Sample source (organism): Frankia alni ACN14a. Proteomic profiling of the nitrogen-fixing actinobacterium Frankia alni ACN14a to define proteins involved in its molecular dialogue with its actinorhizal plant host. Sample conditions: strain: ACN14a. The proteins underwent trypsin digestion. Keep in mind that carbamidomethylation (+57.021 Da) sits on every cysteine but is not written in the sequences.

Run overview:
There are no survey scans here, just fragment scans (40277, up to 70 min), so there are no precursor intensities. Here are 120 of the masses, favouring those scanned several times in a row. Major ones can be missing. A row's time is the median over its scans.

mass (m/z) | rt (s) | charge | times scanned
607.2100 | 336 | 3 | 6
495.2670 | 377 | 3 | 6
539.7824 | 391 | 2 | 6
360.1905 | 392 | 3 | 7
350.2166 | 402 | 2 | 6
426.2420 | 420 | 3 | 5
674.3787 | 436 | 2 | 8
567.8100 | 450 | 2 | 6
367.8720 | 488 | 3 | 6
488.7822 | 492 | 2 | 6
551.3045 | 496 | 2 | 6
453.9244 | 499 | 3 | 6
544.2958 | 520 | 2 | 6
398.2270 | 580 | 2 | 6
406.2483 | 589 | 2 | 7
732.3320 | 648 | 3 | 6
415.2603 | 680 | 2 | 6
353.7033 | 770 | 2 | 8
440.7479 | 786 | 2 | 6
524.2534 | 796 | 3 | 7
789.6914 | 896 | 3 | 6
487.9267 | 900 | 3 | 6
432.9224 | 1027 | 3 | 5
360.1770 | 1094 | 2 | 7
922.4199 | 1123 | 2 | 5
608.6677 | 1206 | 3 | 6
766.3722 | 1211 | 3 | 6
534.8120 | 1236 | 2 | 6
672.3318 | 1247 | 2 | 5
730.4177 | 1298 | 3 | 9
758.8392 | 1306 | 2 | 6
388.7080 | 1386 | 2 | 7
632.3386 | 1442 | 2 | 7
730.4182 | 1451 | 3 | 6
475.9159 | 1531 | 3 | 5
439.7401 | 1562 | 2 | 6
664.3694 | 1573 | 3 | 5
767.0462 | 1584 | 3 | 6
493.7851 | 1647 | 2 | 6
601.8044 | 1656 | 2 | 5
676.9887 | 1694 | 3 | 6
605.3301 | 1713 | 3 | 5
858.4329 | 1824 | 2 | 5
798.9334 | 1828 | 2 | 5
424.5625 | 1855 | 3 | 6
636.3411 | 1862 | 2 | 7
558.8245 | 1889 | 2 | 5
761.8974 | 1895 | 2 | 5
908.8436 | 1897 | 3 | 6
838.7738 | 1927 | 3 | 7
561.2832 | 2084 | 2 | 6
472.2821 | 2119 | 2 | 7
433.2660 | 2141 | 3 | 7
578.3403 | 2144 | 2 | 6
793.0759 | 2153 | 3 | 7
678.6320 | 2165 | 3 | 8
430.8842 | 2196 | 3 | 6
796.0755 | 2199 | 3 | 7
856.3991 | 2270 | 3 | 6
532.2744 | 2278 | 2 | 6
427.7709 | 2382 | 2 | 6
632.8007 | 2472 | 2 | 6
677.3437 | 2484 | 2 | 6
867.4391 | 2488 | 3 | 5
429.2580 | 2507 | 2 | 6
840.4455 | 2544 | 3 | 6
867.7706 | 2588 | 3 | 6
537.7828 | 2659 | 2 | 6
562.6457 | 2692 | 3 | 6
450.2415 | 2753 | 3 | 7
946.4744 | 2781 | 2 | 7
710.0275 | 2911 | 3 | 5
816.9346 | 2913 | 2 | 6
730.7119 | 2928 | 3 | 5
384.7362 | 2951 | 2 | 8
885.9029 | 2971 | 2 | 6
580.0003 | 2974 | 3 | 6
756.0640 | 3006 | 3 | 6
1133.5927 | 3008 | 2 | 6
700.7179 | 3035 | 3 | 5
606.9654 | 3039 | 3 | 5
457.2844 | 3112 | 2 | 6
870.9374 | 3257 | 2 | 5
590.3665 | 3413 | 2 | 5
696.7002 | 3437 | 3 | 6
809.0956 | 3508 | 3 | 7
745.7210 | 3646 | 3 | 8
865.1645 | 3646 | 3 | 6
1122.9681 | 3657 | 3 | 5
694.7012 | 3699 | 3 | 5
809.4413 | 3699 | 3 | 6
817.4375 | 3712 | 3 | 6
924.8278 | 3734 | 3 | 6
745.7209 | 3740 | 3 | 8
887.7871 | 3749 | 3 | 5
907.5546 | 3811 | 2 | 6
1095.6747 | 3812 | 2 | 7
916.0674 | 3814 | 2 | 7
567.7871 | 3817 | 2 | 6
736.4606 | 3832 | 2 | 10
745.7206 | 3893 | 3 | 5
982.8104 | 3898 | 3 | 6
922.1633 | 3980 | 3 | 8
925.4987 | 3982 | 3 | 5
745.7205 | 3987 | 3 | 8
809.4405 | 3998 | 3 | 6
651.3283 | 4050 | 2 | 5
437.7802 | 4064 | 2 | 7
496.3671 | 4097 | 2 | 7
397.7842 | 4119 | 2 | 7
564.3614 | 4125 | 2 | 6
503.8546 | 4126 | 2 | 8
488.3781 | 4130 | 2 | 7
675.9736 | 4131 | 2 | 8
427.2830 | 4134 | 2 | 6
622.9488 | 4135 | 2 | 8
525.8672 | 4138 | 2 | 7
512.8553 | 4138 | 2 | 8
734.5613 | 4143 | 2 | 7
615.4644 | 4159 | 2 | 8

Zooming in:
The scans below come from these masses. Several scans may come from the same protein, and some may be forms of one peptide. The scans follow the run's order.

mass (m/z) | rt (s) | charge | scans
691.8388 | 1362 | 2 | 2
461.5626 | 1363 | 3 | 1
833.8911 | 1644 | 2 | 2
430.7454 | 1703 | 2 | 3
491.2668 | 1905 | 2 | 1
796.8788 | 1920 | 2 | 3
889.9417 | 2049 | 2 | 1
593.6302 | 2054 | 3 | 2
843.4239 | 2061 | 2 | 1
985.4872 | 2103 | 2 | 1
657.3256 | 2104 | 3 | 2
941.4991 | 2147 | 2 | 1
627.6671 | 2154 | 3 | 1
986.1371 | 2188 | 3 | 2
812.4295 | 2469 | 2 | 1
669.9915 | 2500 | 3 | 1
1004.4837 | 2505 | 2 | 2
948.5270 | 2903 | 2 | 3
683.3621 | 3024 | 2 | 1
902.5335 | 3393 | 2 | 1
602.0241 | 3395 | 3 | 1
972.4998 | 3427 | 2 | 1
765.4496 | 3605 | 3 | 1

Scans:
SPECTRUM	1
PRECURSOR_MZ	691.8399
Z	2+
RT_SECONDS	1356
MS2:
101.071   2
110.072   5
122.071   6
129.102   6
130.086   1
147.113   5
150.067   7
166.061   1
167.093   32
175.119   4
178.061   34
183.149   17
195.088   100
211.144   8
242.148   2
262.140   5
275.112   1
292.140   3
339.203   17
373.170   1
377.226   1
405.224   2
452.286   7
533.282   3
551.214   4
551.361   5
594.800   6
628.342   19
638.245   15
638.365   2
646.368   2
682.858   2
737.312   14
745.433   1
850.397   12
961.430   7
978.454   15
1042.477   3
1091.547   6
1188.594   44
Candidates:
1. GHPIQIVSCEDK [0.99]
Fragment assignments: immonium Q = 101.071, immonium H = 110.072, y1-H2O = 129.102, y1-NH3 = 130.086, y1 = 147.113, a2 = 167.093, internal PI-CO = 183.149, b2 = 195.088, internal PI = 211.144, internal IQ = 242.148, y2 = 262.140, b3 = 292.140, internal PIQ = 339.203, y3-H2O = 373.170, b4 = 405.224, internal PIQI = 452.286, b5 = 533.282, y4 = 551.214, y10^2+ = 594.800, y5 = 638.245, b6 = 646.368, y6 = 737.312, b7 = 745.433, y7 = 850.397, y8-NH3 = 961.430, y8 = 978.454, y9 = 1091.547, y10 = 1188.594

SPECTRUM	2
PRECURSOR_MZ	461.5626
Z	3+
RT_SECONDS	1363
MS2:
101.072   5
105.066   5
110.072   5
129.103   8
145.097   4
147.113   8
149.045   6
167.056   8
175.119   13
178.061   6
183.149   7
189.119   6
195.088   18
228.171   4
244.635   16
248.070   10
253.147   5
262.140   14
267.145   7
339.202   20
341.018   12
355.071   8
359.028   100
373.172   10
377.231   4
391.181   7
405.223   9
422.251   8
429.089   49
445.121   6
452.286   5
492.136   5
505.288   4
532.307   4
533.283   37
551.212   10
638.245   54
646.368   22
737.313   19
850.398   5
The same neutral mass as scan 1, at another charge and at about the same time. Shared peaks include scan 1's b5, b6, y1, y2, y4, y5, y6 and y7.
Candidates:
1. GHPIQIVSCEDK [0.99]
Fragment assignments: immonium Q = 101.072, immonium H = 110.072, y1-H2O = 129.103, y1 = 147.113, b2 = 195.088, internal SC = 248.070, y2 = 262.140, b5^2+ = 267.145, internal PIQ = 339.202, y3-H2O = 373.172, a4 = 377.231, y3 = 391.181, b4 = 405.223, internal PIQI = 452.286, internal SCED = 492.136, a5 = 505.288, b5 = 533.283, y4 = 551.212, y5 = 638.245, b6 = 646.368, y6 = 737.313, y7 = 850.398

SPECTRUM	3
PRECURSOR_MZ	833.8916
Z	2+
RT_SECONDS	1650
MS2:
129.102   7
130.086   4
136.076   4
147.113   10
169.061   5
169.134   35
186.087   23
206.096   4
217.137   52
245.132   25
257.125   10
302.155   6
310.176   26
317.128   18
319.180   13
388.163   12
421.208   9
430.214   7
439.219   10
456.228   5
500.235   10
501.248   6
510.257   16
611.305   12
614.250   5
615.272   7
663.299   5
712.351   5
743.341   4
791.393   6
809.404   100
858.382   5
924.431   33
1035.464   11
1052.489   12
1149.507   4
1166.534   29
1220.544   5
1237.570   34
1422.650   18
Candidates:
1. IMGQANQDPTTAEYK [0.99]
Fragment assignments: y1-H2O = 129.102, y1-NH3 = 130.086, immonium Y = 136.076, y1 = 147.113, internal GQ = 186.087, a2 = 217.137, b2 = 245.132, internal GQA = 257.125, b3 = 302.155, y2 = 310.176, internal MGQ = 317.128, internal MGQA = 388.163, y3-H2O = 421.208, b4 = 430.214, y3 = 439.219, internal PTTAE = 500.235, b5 = 501.248, y4 = 510.257, y5 = 611.305, internal PTTAEY = 663.299, y6 = 712.351, y7-H2O = 791.393, y7 = 809.404, b8 = 858.382, y8 = 924.431, y9-NH3 = 1035.464, y9 = 1052.489, y10-NH3 = 1149.507, y10 = 1166.534, y11-NH3 = 1220.544, y11 = 1237.570, y13 = 1422.650

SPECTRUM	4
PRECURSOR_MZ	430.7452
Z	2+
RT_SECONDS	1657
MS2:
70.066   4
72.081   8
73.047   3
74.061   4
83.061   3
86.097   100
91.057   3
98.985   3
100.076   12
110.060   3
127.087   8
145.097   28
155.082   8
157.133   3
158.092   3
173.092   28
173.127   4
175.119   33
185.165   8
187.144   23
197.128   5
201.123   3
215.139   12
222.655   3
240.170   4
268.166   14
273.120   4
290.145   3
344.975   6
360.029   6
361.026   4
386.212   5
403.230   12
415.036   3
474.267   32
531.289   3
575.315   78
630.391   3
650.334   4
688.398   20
Candidates:
1. ATITALDR [0.99]
Fragment assignments: immonium T = 74.061, immonium L/I = 86.097, a2 = 145.097, b2-H2O = 155.082, y1-NH3 = 158.092, b2 = 173.092, y1 = 175.119, internal TI-CO = 187.144, internal TI-H2O = 197.128, internal TI = 215.139, b3-H2O = 268.166, y2-NH3 = 273.120, y2 = 290.145, y3 = 403.230, y4 = 474.267, y5 = 575.315, y6 = 688.398

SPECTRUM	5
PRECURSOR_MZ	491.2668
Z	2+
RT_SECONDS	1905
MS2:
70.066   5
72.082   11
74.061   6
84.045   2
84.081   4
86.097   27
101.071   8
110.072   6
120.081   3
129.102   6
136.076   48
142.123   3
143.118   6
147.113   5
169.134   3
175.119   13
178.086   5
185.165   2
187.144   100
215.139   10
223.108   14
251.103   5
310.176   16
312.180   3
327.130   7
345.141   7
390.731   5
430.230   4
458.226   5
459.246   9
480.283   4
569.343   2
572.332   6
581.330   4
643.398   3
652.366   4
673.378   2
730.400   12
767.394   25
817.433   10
Candidates:
1. TIDATGIYK [0.99]
Fragment assignments: a1 = 74.061, immonium K-NH3 = 84.081, immonium L/I = 86.097, y1-H2O = 129.102, immonium Y = 136.076, y1 = 147.113, a2 = 187.144, b2 = 215.139, y2 = 310.176, internal DATG = 345.141, y4 = 480.283, y5 = 581.330, y6 = 652.366, y7 = 767.394

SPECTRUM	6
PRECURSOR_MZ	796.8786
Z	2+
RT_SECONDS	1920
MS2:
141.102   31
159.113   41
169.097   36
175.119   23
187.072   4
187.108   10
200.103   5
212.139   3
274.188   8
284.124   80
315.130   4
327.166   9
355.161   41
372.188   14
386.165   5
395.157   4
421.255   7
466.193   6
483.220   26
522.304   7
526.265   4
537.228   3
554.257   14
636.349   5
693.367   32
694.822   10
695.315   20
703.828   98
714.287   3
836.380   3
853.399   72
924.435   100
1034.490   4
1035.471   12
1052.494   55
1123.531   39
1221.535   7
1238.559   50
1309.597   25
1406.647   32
Candidates:
1. SVPADAQACGNTFVR [0.99]
Fragment assignments: a2 = 159.113, b2-H2O = 169.097, y1 = 175.119, internal AD = 187.072, b2 = 187.108, internal AQ = 200.103, y2 = 274.188, internal PAD = 284.124, internal DAQ = 315.130, internal PADA = 355.161, internal ADAQ = 386.165, y3 = 421.255, internal PADAQ = 483.220, y4 = 522.304, internal PADAQA = 554.257, y5 = 636.349, y6 = 693.367, y13-H2O^2+ = 694.822, y13-NH3^2+ = 695.315, y13^2+ = 703.828, y7-NH3 = 836.380, y7 = 853.399, y8 = 924.435, y9-H2O = 1034.490, y9-NH3 = 1035.471, y9 = 1052.494, y10 = 1123.531, y11-NH3 = 1221.535, y11 = 1238.559, y12 = 1309.597, y13 = 1406.647

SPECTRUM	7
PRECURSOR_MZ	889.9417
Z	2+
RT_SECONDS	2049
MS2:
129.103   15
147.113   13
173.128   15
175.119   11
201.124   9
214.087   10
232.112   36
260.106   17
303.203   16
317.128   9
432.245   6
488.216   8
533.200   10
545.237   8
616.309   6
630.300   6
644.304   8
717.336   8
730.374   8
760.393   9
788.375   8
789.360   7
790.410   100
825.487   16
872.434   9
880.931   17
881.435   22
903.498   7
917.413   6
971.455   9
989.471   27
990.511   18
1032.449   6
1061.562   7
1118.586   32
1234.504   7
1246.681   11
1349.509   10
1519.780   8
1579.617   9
Candidates:
1. CVGTDKGASIPGGFEGVK [0.99]
Fragment assignments: y1-H2O = 129.103, y1 = 147.113, internal SI-CO = 173.128, internal SI = 201.124, a2 = 232.112, b2 = 260.106, y3 = 303.203, b3 = 317.128, y4 = 432.245, internal PGGFE = 488.216, b5 = 533.200, internal PGGFEG = 545.237, y16^2+ = 760.393, b8 = 789.360, y8 = 790.410, precursor-H2O^2+ = 880.931, precursor-NH3^2+ = 881.435, y9 = 903.498, b10-H2O = 971.455, b10 = 989.471, y11 = 1061.562, y12 = 1118.586, y13 = 1246.681, y16 = 1519.780

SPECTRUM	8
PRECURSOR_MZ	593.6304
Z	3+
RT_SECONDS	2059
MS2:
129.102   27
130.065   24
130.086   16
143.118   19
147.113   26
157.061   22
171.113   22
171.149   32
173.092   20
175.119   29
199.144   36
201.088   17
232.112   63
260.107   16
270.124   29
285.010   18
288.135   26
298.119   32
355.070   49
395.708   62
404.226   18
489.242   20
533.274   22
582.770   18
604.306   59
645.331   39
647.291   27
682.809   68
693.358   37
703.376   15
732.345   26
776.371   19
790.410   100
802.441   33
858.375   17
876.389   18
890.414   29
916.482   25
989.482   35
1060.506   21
The same neutral mass as scan 7, at another charge and at about the same time. The peaks in common include scan 7's b2, b10, y1 and y8.
Candidates:
1. CVGTDKGASIPGGFEGVK [0.90]
Fragment assignments: y1-H2O = 129.102, y1-NH3 = 130.086, y1 = 147.113, a2 = 232.112, b2 = 260.107, y8^2+ = 395.708, y7 = 693.358, y8 = 790.410, b9-H2O = 858.375, b9 = 876.389, b10 = 989.482
Apparently also in the isolation window: VVVNMGVGDAAR, 2+, precursor 594.31. Ions: y1 = 175.119, b2 = 199.144, y5 = 489.242, y7 = 645.331, y8 = 776.371, y9 = 890.414

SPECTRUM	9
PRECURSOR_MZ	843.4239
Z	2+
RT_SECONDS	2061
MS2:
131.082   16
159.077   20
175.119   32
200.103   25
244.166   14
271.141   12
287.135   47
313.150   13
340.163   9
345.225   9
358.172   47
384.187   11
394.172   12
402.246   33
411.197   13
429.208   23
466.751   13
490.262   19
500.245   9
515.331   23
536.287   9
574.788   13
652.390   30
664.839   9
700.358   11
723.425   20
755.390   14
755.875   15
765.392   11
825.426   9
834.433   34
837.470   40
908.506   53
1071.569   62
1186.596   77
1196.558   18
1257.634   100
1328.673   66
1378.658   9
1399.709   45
Candidates:
1. SAQAAADYANAHLGGLR [0.99]
Fragment assignments: a2 = 131.082, b2 = 159.077, y1 = 175.119, internal AQ = 200.103, internal AQA = 271.141, b3 = 287.135, b4-H2O = 340.163, y3 = 345.225, b4 = 358.172, y4 = 402.246, b5-H2O = 411.197, b5 = 429.208, b6 = 500.245, y5 = 515.331, y10^2+ = 536.287, y6 = 652.390, y13^2+ = 664.839, y14^2+ = 700.358, y7 = 723.425, y15-NH3^2+ = 755.875, y8 = 837.470, y9 = 908.506, y10 = 1071.569, y11 = 1186.596, y12 = 1257.634, y13 = 1328.673, y14 = 1399.709

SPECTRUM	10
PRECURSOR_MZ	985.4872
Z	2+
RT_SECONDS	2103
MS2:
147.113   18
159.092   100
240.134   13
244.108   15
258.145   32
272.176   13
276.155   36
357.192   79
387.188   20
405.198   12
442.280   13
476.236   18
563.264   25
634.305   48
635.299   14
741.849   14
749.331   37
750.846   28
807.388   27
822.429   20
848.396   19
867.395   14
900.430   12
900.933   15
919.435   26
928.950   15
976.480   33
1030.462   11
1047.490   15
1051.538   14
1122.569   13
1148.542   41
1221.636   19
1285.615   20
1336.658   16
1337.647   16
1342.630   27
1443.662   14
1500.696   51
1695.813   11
Candidates:
1. IGWIGTGHTQAVDASAEEK [0.99]
Fragment assignments: y1 = 147.113, immonium W = 159.092, internal GW = 244.108, y2-H2O = 258.145, y2 = 276.155, b3 = 357.192, y3-H2O = 387.188, y3 = 405.198, y4 = 476.236, y5 = 563.264, y6 = 634.305, y15-H2O^2+ = 741.849, y7 = 749.331, y15^2+ = 750.846, y16^2+ = 807.388, b8 = 822.429, y8 = 848.396, y17^2+ = 900.430, y17^2+ isotope = 900.933, y9 = 919.435, y18^2+ = 928.950, precursor-H2O^2+ = 976.480, y10-NH3 = 1030.462, y10 = 1047.490, b10 = 1051.538, b11 = 1122.569, y11 = 1148.542, b12 = 1221.636, y12 = 1285.615, b13 = 1336.658, y13 = 1342.630, y14 = 1443.662, y15 = 1500.696

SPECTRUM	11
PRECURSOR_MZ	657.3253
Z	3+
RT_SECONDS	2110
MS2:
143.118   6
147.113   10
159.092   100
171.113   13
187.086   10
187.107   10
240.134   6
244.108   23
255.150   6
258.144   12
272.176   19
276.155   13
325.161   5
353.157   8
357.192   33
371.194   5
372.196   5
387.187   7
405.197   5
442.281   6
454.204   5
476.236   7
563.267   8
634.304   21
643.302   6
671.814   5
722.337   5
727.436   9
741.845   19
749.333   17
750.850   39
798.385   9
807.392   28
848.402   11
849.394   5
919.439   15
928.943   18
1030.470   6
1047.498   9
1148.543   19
The same neutral mass as scan 10, in a different charge state and at about the same time. Shared peaks include scan 10's y7, y8, y9, y10, y11, y15^2+, y16^2+ and y18^2+.
Candidates:
1. IGWIGTGHTQAVDASAEEK [0.99]
Fragment assignments: a2 = 143.118, y1 = 147.113, immonium W = 159.092, b2 = 171.113, internal GW = 244.108, y2-H2O = 258.144, y2 = 276.155, internal GTGH = 353.157, b3 = 357.192, y3-H2O = 387.187, y3 = 405.197, y4 = 476.236, y5 = 563.267, y6 = 634.304, y12^2+ = 643.302, y13^2+ = 671.814, y14^2+ = 722.337, y15-H2O^2+ = 741.845, y7 = 749.333, y15^2+ = 750.850, y16-H2O^2+ = 798.385, y16^2+ = 807.392, y8 = 848.402, y9 = 919.439, y18^2+ = 928.943, y10-NH3 = 1030.470, y10 = 1047.498, y11 = 1148.543

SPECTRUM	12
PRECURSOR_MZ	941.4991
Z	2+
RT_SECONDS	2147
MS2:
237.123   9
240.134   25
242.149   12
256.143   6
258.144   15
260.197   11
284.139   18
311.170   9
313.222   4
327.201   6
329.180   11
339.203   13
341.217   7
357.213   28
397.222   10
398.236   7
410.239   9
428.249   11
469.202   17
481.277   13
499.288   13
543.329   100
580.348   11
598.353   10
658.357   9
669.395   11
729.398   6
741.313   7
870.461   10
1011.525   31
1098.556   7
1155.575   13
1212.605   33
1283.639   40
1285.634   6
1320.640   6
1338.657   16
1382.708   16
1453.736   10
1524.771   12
Candidates:
1. EKVAAVAGGSPGQADPWIK selected as M+1 [0.99]
Fragment assignments: b2-H2O = 240.134, internal VAA = 242.149, internal PW-CO = 256.143, b2 = 258.144, y2 = 260.197, internal PW = 284.139, b3-H2O = 339.203, internal VAAV = 341.217, b3 = 357.213, internal PWI = 397.222, b4-H2O = 410.239, b4 = 428.249, internal PGQAD = 469.202, b5-H2O = 481.277, b5 = 499.288, y4 = 543.329, b6-H2O = 580.348, b6 = 598.353, y5 = 658.357, b7 = 669.395, y6 = 729.398, b10 = 870.461, y9 = 1011.525, y10 = 1098.556, y11 = 1155.575, y12 = 1212.605, y13 = 1283.639, b15-H2O = 1320.640, b15 = 1338.657, y14 = 1382.708, y15 = 1453.736, y16 = 1524.771

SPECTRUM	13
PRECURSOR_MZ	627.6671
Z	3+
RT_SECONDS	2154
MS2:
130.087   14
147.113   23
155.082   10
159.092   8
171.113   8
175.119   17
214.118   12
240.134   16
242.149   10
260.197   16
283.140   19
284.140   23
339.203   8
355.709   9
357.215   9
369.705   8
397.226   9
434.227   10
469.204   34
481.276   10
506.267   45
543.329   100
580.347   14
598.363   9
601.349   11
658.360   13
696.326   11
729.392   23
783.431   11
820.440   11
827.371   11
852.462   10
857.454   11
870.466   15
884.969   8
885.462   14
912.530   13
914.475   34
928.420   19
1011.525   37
Candidates:
1. EKVAAVAGGSPGQADPWIK [0.99]
Fragment assignments: y1-NH3 = 130.087, y1 = 147.113, internal PG = 155.082, immonium W = 159.092, internal VA = 171.113, b2-H2O = 240.134, internal VAA = 242.149, y2 = 260.197, internal PGQ = 283.140, internal PW = 284.140, b3-H2O = 339.203, b3 = 357.215, internal PWI = 397.226, internal PGQAD = 469.204, b5-H2O = 481.276, y9^2+ = 506.267, y4 = 543.329, b6-H2O = 580.347, b6 = 598.363, y5 = 658.360, y6 = 729.392, b9 = 783.431, b10-H2O = 852.462, y7 = 857.454, b10 = 870.466, y8 = 914.475, y9 = 1011.525

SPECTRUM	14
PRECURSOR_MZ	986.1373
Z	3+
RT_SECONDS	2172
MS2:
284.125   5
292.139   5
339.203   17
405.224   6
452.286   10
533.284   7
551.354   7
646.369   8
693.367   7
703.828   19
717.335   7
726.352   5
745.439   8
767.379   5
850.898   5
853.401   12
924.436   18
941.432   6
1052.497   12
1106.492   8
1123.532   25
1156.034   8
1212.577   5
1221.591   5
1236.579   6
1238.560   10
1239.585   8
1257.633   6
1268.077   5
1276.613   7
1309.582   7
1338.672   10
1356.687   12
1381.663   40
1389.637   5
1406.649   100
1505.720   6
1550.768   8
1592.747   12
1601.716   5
Relative to scan 6, this peptide measures about 1363.65 Da heavier. Shared peaks include scan 6's y6, y7, y8, y9, y10, y11, y13 and y13^2+. Shifted by that mass: scan 6's b2 to 1550.768 (b14 here).
Candidates:
1. GHPIQIVSCEDKSVPADAQACGNTFVR [0.99]
Fragment assignments: internal PAD = 284.125, b3 = 292.139, internal PIQ = 339.203, b4 = 405.224, internal PIQI = 452.286, b5 = 533.284, internal PIQIV = 551.354, b6 = 646.369, y6 = 693.367, y13^2+ = 703.828, b13^2+ = 726.352, b7 = 745.439, b14-NH3^2+ = 767.379, y7 = 853.401, y8 = 924.436, y9 = 1052.497, y20^2+ = 1106.492, y10 = 1123.532, y21^2+ = 1156.034, y22^2+ = 1212.577, b11 = 1236.579, y11 = 1238.560, y23-NH3^2+ = 1268.077, y23^2+ = 1276.613, y25^2+ = 1381.663, y13-NH3 = 1389.637, y13 = 1406.649, y14 = 1505.720, b14 = 1550.768, y15 = 1592.747

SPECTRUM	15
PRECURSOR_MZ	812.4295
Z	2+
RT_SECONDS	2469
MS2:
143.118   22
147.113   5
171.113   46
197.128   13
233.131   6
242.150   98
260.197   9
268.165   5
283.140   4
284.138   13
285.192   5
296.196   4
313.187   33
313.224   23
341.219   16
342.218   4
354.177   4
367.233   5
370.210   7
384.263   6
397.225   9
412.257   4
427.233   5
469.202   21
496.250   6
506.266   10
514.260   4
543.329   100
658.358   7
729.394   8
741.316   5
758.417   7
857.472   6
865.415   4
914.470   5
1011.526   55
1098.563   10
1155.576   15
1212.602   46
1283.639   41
Relative to scan 13, this peptide measures about 257.14 Da lighter. Shared peaks include scan 13's y1, y2, y4, y5, y6, y8, y9 and y9^2+. Moved by the same mass: that scan's b6 to 341.219 (b4 here).
Candidates:
1. VAAVAGGSPGQADPWIK [0.99]
Fragment assignments: a2 = 143.118, y1 = 147.113, b2 = 171.113, b3 = 242.150, y2 = 260.197, internal PGQ = 283.140, internal PW = 284.138, internal AAVA = 313.187, a4 = 313.224, b4 = 341.219, internal PGQA = 354.177, a5 = 384.263, internal PWI = 397.225, b5 = 412.257, internal PGQAD = 469.202, y9^2+ = 506.266, y4 = 543.329, y5 = 658.358, y6 = 729.394, y8 = 914.470, y9 = 1011.526, y10 = 1098.563, y11 = 1155.576, y12 = 1212.602, y13 = 1283.639

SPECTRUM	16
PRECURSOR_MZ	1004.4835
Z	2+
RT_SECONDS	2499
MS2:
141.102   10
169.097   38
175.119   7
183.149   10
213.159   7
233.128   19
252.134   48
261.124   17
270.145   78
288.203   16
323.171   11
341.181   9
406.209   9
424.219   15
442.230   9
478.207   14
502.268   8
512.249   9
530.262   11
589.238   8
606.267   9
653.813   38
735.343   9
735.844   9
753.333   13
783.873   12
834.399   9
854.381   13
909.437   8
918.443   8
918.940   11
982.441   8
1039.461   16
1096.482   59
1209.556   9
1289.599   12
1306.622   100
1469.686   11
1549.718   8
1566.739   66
Candidates:
1. TAPATPYPIGGGATFQCNGK [0.99]
Fragment assignments: internal AP-CO = 141.102, internal AP = 169.097, internal PY-CO = 233.128, b3-H2O = 252.134, internal PY = 261.124, b3 = 270.145, b4-H2O = 323.171, b4 = 341.181, b5-H2O = 424.219, b5 = 442.230, y4 = 478.207, internal PATPY = 530.262, y5-NH3 = 589.238, y5 = 606.267, y13^2+ = 653.813, y14^2+ = 735.343, y14^2+ isotope = 735.844, y6 = 753.333, y15^2+ = 783.873, y16^2+ = 834.399, y7 = 854.381, y18-H2O^2+ = 909.437, y18^2+ = 918.443, y18^2+ isotope = 918.940, y9 = 982.441, y10 = 1039.461, y11 = 1096.482, y12 = 1209.556, y13-NH3 = 1289.599, y13 = 1306.622, y14 = 1469.686, y15-NH3 = 1549.718, y15 = 1566.739

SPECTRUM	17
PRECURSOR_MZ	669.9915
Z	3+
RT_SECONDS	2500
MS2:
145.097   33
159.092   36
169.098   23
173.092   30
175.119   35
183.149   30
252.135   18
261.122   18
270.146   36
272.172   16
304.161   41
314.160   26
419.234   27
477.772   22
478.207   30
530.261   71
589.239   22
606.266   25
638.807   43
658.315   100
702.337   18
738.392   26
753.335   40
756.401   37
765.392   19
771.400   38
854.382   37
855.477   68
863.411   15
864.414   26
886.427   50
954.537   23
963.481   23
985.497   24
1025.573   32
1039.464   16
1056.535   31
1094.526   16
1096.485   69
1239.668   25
Same neutral mass as scan 16, at another charge and at about the same time. Recurring here: scan 16's b3, y4, y5, y6, y7, y10 and y11.
Candidates:
1. TAPATPYPIGGGATFQCNGK [0.90]
Fragment assignments: a2 = 145.097, b2 = 173.092, b3-H2O = 252.135, b3 = 270.146, y4 = 478.207, internal PATPY = 530.261, y5-NH3 = 589.239, y5 = 606.266, y6 = 753.335, y7 = 854.382, y10 = 1039.464, y11 = 1096.485

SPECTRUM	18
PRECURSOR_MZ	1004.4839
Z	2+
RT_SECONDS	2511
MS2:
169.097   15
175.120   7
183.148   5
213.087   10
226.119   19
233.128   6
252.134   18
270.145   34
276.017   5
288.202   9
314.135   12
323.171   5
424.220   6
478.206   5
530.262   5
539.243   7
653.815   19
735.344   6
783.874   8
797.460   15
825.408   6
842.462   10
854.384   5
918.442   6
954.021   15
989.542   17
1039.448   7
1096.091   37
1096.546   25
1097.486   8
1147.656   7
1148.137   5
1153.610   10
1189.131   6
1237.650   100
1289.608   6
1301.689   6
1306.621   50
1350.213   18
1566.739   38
The same neutral mass as scan 17, at another charge and at about the same time. The peaks in common include that scan's b3, y4 and y7.
Candidates:
1. TAPATPYPIGGGATFQCNGK [0.90]
Fragment assignments: b3-H2O = 252.134, b3 = 270.145, b4-H2O = 323.171, b5-H2O = 424.220, y4 = 478.206, internal PATPY = 530.262, y13^2+ = 653.815, y14^2+ = 735.344, y15^2+ = 783.874, y7 = 854.384, y18^2+ = 918.442, y13 = 1306.621, y15 = 1566.739

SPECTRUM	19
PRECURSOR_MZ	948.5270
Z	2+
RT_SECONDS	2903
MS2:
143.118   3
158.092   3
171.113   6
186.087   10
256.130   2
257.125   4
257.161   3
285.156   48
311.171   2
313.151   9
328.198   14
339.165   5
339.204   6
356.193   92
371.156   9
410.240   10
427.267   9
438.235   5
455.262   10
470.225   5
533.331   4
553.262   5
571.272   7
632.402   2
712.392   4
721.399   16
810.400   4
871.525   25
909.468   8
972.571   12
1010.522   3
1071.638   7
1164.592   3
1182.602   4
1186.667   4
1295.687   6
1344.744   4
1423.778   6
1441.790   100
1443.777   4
Candidates:
1. AVNAVPGTDVTPAAVTTAIK [0.99]
Fragment assignments: a2 = 143.118, internal NA-CO = 158.092, b2 = 171.113, internal NA = 186.087, internal PGT = 256.130, a3 = 257.161, b3 = 285.156, a4 = 328.198, b4-NH3 = 339.165, internal PAAV = 339.204, b4 = 356.193, internal PGTD = 371.156, a5 = 427.267, b5-NH3 = 438.235, b5 = 455.262, internal PGTDV = 470.225, y5 = 533.331, internal PGTDVT = 571.272, y6 = 632.402, y15-H2O^2+ = 712.392, y15^2+ = 721.399, y9 = 871.525, y10 = 972.571, y11 = 1071.638, y12 = 1186.667, y14 = 1344.744, y15-H2O = 1423.778, y15 = 1441.790

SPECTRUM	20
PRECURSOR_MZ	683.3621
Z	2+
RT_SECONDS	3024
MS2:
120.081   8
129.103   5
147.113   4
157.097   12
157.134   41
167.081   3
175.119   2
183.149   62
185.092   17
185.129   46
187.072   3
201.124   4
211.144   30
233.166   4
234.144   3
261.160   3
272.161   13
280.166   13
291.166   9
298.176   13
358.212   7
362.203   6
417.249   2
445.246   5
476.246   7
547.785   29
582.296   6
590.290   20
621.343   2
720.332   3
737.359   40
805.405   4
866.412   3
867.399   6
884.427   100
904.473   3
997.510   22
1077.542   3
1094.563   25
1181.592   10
Candidates:
1. ALSPIFFNNAGSK [0.99]
Fragment assignments: immonium F = 120.081, y1-H2O = 129.103, y1 = 147.113, internal SP-CO = 157.097, a2 = 157.134, internal SP-H2O = 167.081, internal PI-CO = 183.149, internal SP = 185.092, b2 = 185.129, internal LS = 201.124, internal PI = 211.144, internal IF-CO = 233.166, y2 = 234.144, internal IF = 261.160, b3 = 272.161, internal LSP-H2O = 280.166, y3 = 291.166, internal LSP = 298.176, internal PIF = 358.212, y4 = 362.203, internal SPIF = 445.246, y5 = 476.246, y10^2+ = 547.785, y11-H2O^2+ = 582.296, y6 = 590.290, y7-NH3 = 720.332, y7 = 737.359, y8-H2O = 866.412, y8-NH3 = 867.399, y8 = 884.427, y9 = 997.510, y10-NH3 = 1077.542, y10 = 1094.563, y11 = 1181.592

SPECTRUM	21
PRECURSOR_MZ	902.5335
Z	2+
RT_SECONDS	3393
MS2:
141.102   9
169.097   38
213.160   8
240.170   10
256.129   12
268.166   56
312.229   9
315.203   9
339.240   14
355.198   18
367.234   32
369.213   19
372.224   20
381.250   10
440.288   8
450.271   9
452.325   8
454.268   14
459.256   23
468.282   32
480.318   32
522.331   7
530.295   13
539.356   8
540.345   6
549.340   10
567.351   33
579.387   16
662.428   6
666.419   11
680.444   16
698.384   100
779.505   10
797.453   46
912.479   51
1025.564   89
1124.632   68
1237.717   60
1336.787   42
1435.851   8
Candidates:
1. LSPAVVLVIDVPAASGPAK [0.99]
Fragment assignments: internal PA-CO = 141.102, internal PA = 169.097, internal VL = 213.160, internal SPA = 256.129, internal PAV = 268.166, internal VVL = 312.229, y3 = 315.203, y4-NH3 = 355.198, internal PAVV = 367.234, b4 = 369.213, y4 = 372.224, a5 = 440.288, b5-H2O = 450.271, y5 = 459.256, b5 = 468.282, internal PAVVL = 480.318, y6 = 530.295, a6 = 539.356, b6-H2O = 549.340, b6 = 567.351, internal PAVVLV = 579.387, b7-H2O = 662.428, y8 = 698.384, b8 = 779.505, y9 = 797.453, y10 = 912.479, y11 = 1025.564, y12 = 1124.632, y13 = 1237.717, y14 = 1336.787, y15 = 1435.851

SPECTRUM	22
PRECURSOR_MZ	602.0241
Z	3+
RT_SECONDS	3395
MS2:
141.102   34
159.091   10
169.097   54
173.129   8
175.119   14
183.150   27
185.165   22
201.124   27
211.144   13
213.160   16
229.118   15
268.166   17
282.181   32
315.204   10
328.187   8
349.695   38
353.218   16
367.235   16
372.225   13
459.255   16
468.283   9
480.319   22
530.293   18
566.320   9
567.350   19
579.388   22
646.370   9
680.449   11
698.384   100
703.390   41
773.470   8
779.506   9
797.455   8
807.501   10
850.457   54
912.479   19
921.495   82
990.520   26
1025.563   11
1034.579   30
Same neutral mass as scan 21, in a different charge state and at about the same time. The peaks in common include that scan's y3, y4, y5, y6, y8, y9, y10 and y11.
Candidates:
1. LSPAVVLVIDVPAASGPAK [0.99]
Fragment assignments: a2 = 173.129, b2 = 201.124, internal PAV = 268.166, y3 = 315.204, internal VID = 328.187, y8^2+ = 349.695, internal PAVV = 367.235, y4 = 372.225, y5 = 459.255, b5 = 468.283, internal PAVVL = 480.319, y6 = 530.293, b6 = 567.350, internal PAVVLV = 579.388, y8 = 698.384, b8 = 779.506, y9 = 797.455, y10 = 912.479, y11 = 1025.563
Apparently also in the isolation window: APIAFGWLTAR, 2+, precursor 601.84. Ions: b2 = 169.097, y1 = 175.119, b3 = 282.181, b4 = 353.218, y5 = 646.370, y6 = 703.390, y7 = 850.457, y8 = 921.495, y9 = 1034.579

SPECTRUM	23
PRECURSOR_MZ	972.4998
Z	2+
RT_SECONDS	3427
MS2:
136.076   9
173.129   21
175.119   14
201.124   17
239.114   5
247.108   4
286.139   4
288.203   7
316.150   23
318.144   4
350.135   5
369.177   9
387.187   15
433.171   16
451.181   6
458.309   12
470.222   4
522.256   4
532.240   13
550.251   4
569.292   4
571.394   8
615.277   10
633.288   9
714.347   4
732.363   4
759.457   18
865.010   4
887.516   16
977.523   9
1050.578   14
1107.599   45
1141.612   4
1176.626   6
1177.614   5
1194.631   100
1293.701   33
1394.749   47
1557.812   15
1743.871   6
Candidates:
1. TVDAYTVSGYQGMLGLIR [0.99]
Fragment assignments: immonium Y = 136.076, a2 = 173.129, y1 = 175.119, b2 = 201.124, internal VDA = 286.139, y2 = 288.203, b3 = 316.150, internal DAY = 350.135, b4-H2O = 369.177, b4 = 387.187, internal DAYT = 451.181, y4 = 458.309, a5 = 522.256, b5-H2O = 532.240, b5 = 550.251, y5 = 571.394, b6-H2O = 633.288, b7-H2O = 732.363, y7 = 759.457, y8 = 887.516, y9 = 1050.578, y10 = 1107.599, y11-H2O = 1176.626, y11-NH3 = 1177.614, y11 = 1194.631, y12 = 1293.701, y13 = 1394.749, y14 = 1557.812, y16 = 1743.871

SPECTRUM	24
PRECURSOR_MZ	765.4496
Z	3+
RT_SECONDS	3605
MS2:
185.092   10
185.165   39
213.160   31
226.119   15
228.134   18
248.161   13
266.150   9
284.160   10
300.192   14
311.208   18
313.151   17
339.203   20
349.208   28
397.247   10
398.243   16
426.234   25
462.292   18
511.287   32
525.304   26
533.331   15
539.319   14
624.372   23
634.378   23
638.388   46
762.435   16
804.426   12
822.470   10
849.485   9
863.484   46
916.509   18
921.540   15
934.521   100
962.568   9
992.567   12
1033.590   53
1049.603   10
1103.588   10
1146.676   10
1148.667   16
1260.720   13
Candidates:
1. IVSPAGIPSVLNLVATQTALTTK [0.99]
Fragment assignments: internal SP = 185.092, a2 = 185.165, b2 = 213.160, internal PAG = 226.119, internal LN = 228.134, y2 = 248.161, internal VSP-H2O = 266.150, internal VSP = 284.160, b3 = 300.192, internal SPAG = 313.151, internal PAGI = 339.203, y3 = 349.208, b4 = 397.247, internal NLVA = 398.243, y4 = 462.292, internal PSVLN = 511.287, b6 = 525.304, y5 = 533.331, internal PSVLNL = 624.372, y6 = 634.378, b7 = 638.388, y7 = 762.435, b9 = 822.470, y8 = 863.484, y9-H2O = 916.509, b10 = 921.540, y9 = 934.521, y10 = 1033.590, y11 = 1146.676, b12 = 1148.667, y12 = 1260.720

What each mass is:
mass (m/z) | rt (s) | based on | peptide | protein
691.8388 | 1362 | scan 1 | GHPIQIVSCEDK | Amino acid ABC transporter (Q0RJY5)
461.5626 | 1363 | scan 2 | GHPIQIVSCEDK | Amino acid ABC transporter (Q0RJY5)
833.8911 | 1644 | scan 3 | IMGQANQDPTTAEYK | Amino acid ABC transporter (Q0RJY5)
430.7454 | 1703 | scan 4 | ATITALDR | Amino acid ABC transporter (Q0RJY5)
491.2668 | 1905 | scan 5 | TIDATGIYK | Amino acid ABC transporter (Q0RJY5)
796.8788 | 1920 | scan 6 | SVPADAQACGNTFVR | Amino acid ABC transporter (Q0RJY5)
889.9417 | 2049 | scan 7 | CVGTDKGASIPGGFEGVK | Amino acid ABC transporter (Q0RJY5)
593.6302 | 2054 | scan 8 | CVGTDKGASIPGGFEGVK | Amino acid ABC transporter (Q0RJY5)
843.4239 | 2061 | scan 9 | SAQAAADYANAHLGGLR | Amino acid ABC transporter (Q0RJY5)
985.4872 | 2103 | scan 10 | IGWIGTGHTQAVDASAEEK | Amino acid ABC transporter (Q0RJY5)
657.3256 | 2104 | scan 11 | IGWIGTGHTQAVDASAEEK | Amino acid ABC transporter (Q0RJY5)
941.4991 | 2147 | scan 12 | EKVAAVAGGSPGQADPWIK selected as M+1 | Amino acid ABC transporter (Q0RJY5)
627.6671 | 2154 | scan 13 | EKVAAVAGGSPGQADPWIK | Amino acid ABC transporter (Q0RJY5)
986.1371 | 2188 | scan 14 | GHPIQIVSCEDKSVPADAQACGNTFVR | Amino acid ABC transporter (Q0RJY5)
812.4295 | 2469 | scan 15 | VAAVAGGSPGQADPWIK | Amino acid ABC transporter (Q0RJY5)
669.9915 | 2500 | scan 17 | TAPATPYPIGGGATFQCNGK | Amino acid ABC transporter (Q0RJY5)
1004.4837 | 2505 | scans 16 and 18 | TAPATPYPIGGGATFQCNGK | Amino acid ABC transporter (Q0RJY5)
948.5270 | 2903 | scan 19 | AVNAVPGTDVTPAAVTTAIK | Amino acid ABC transporter (Q0RJY5)
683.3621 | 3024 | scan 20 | ALSPIFFNNAGSK | Amino acid ABC transporter (Q0RJY5)
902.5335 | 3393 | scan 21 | LSPAVVLVIDVPAASGPAK | Amino acid ABC transporter (Q0RJY5)
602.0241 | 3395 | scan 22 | LSPAVVLVIDVPAASGPAK | Amino acid ABC transporter (Q0RJY5)
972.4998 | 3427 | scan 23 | TVDAYTVSGYQGMLGLIR | Amino acid ABC transporter (Q0RJY5)
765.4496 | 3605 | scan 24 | IVSPAGIPSVLNLVATQTALTTK | Amino acid ABC transporter (Q0RJY5)

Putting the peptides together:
- Scans 1, 2, 3, 4, 5, 6, 7, 8, 9, 10, 11, 12, 13, 14, 15, 16, 17, 18, 19, 20, 21, 22, 23 and 24: 17 peptides of Amino acid ABC transporter (FRAAL3532, Q0RJY5). These scans cover residues 71-175, 199-230, 281-321, 336-393 and 422-430 of its 434 residues.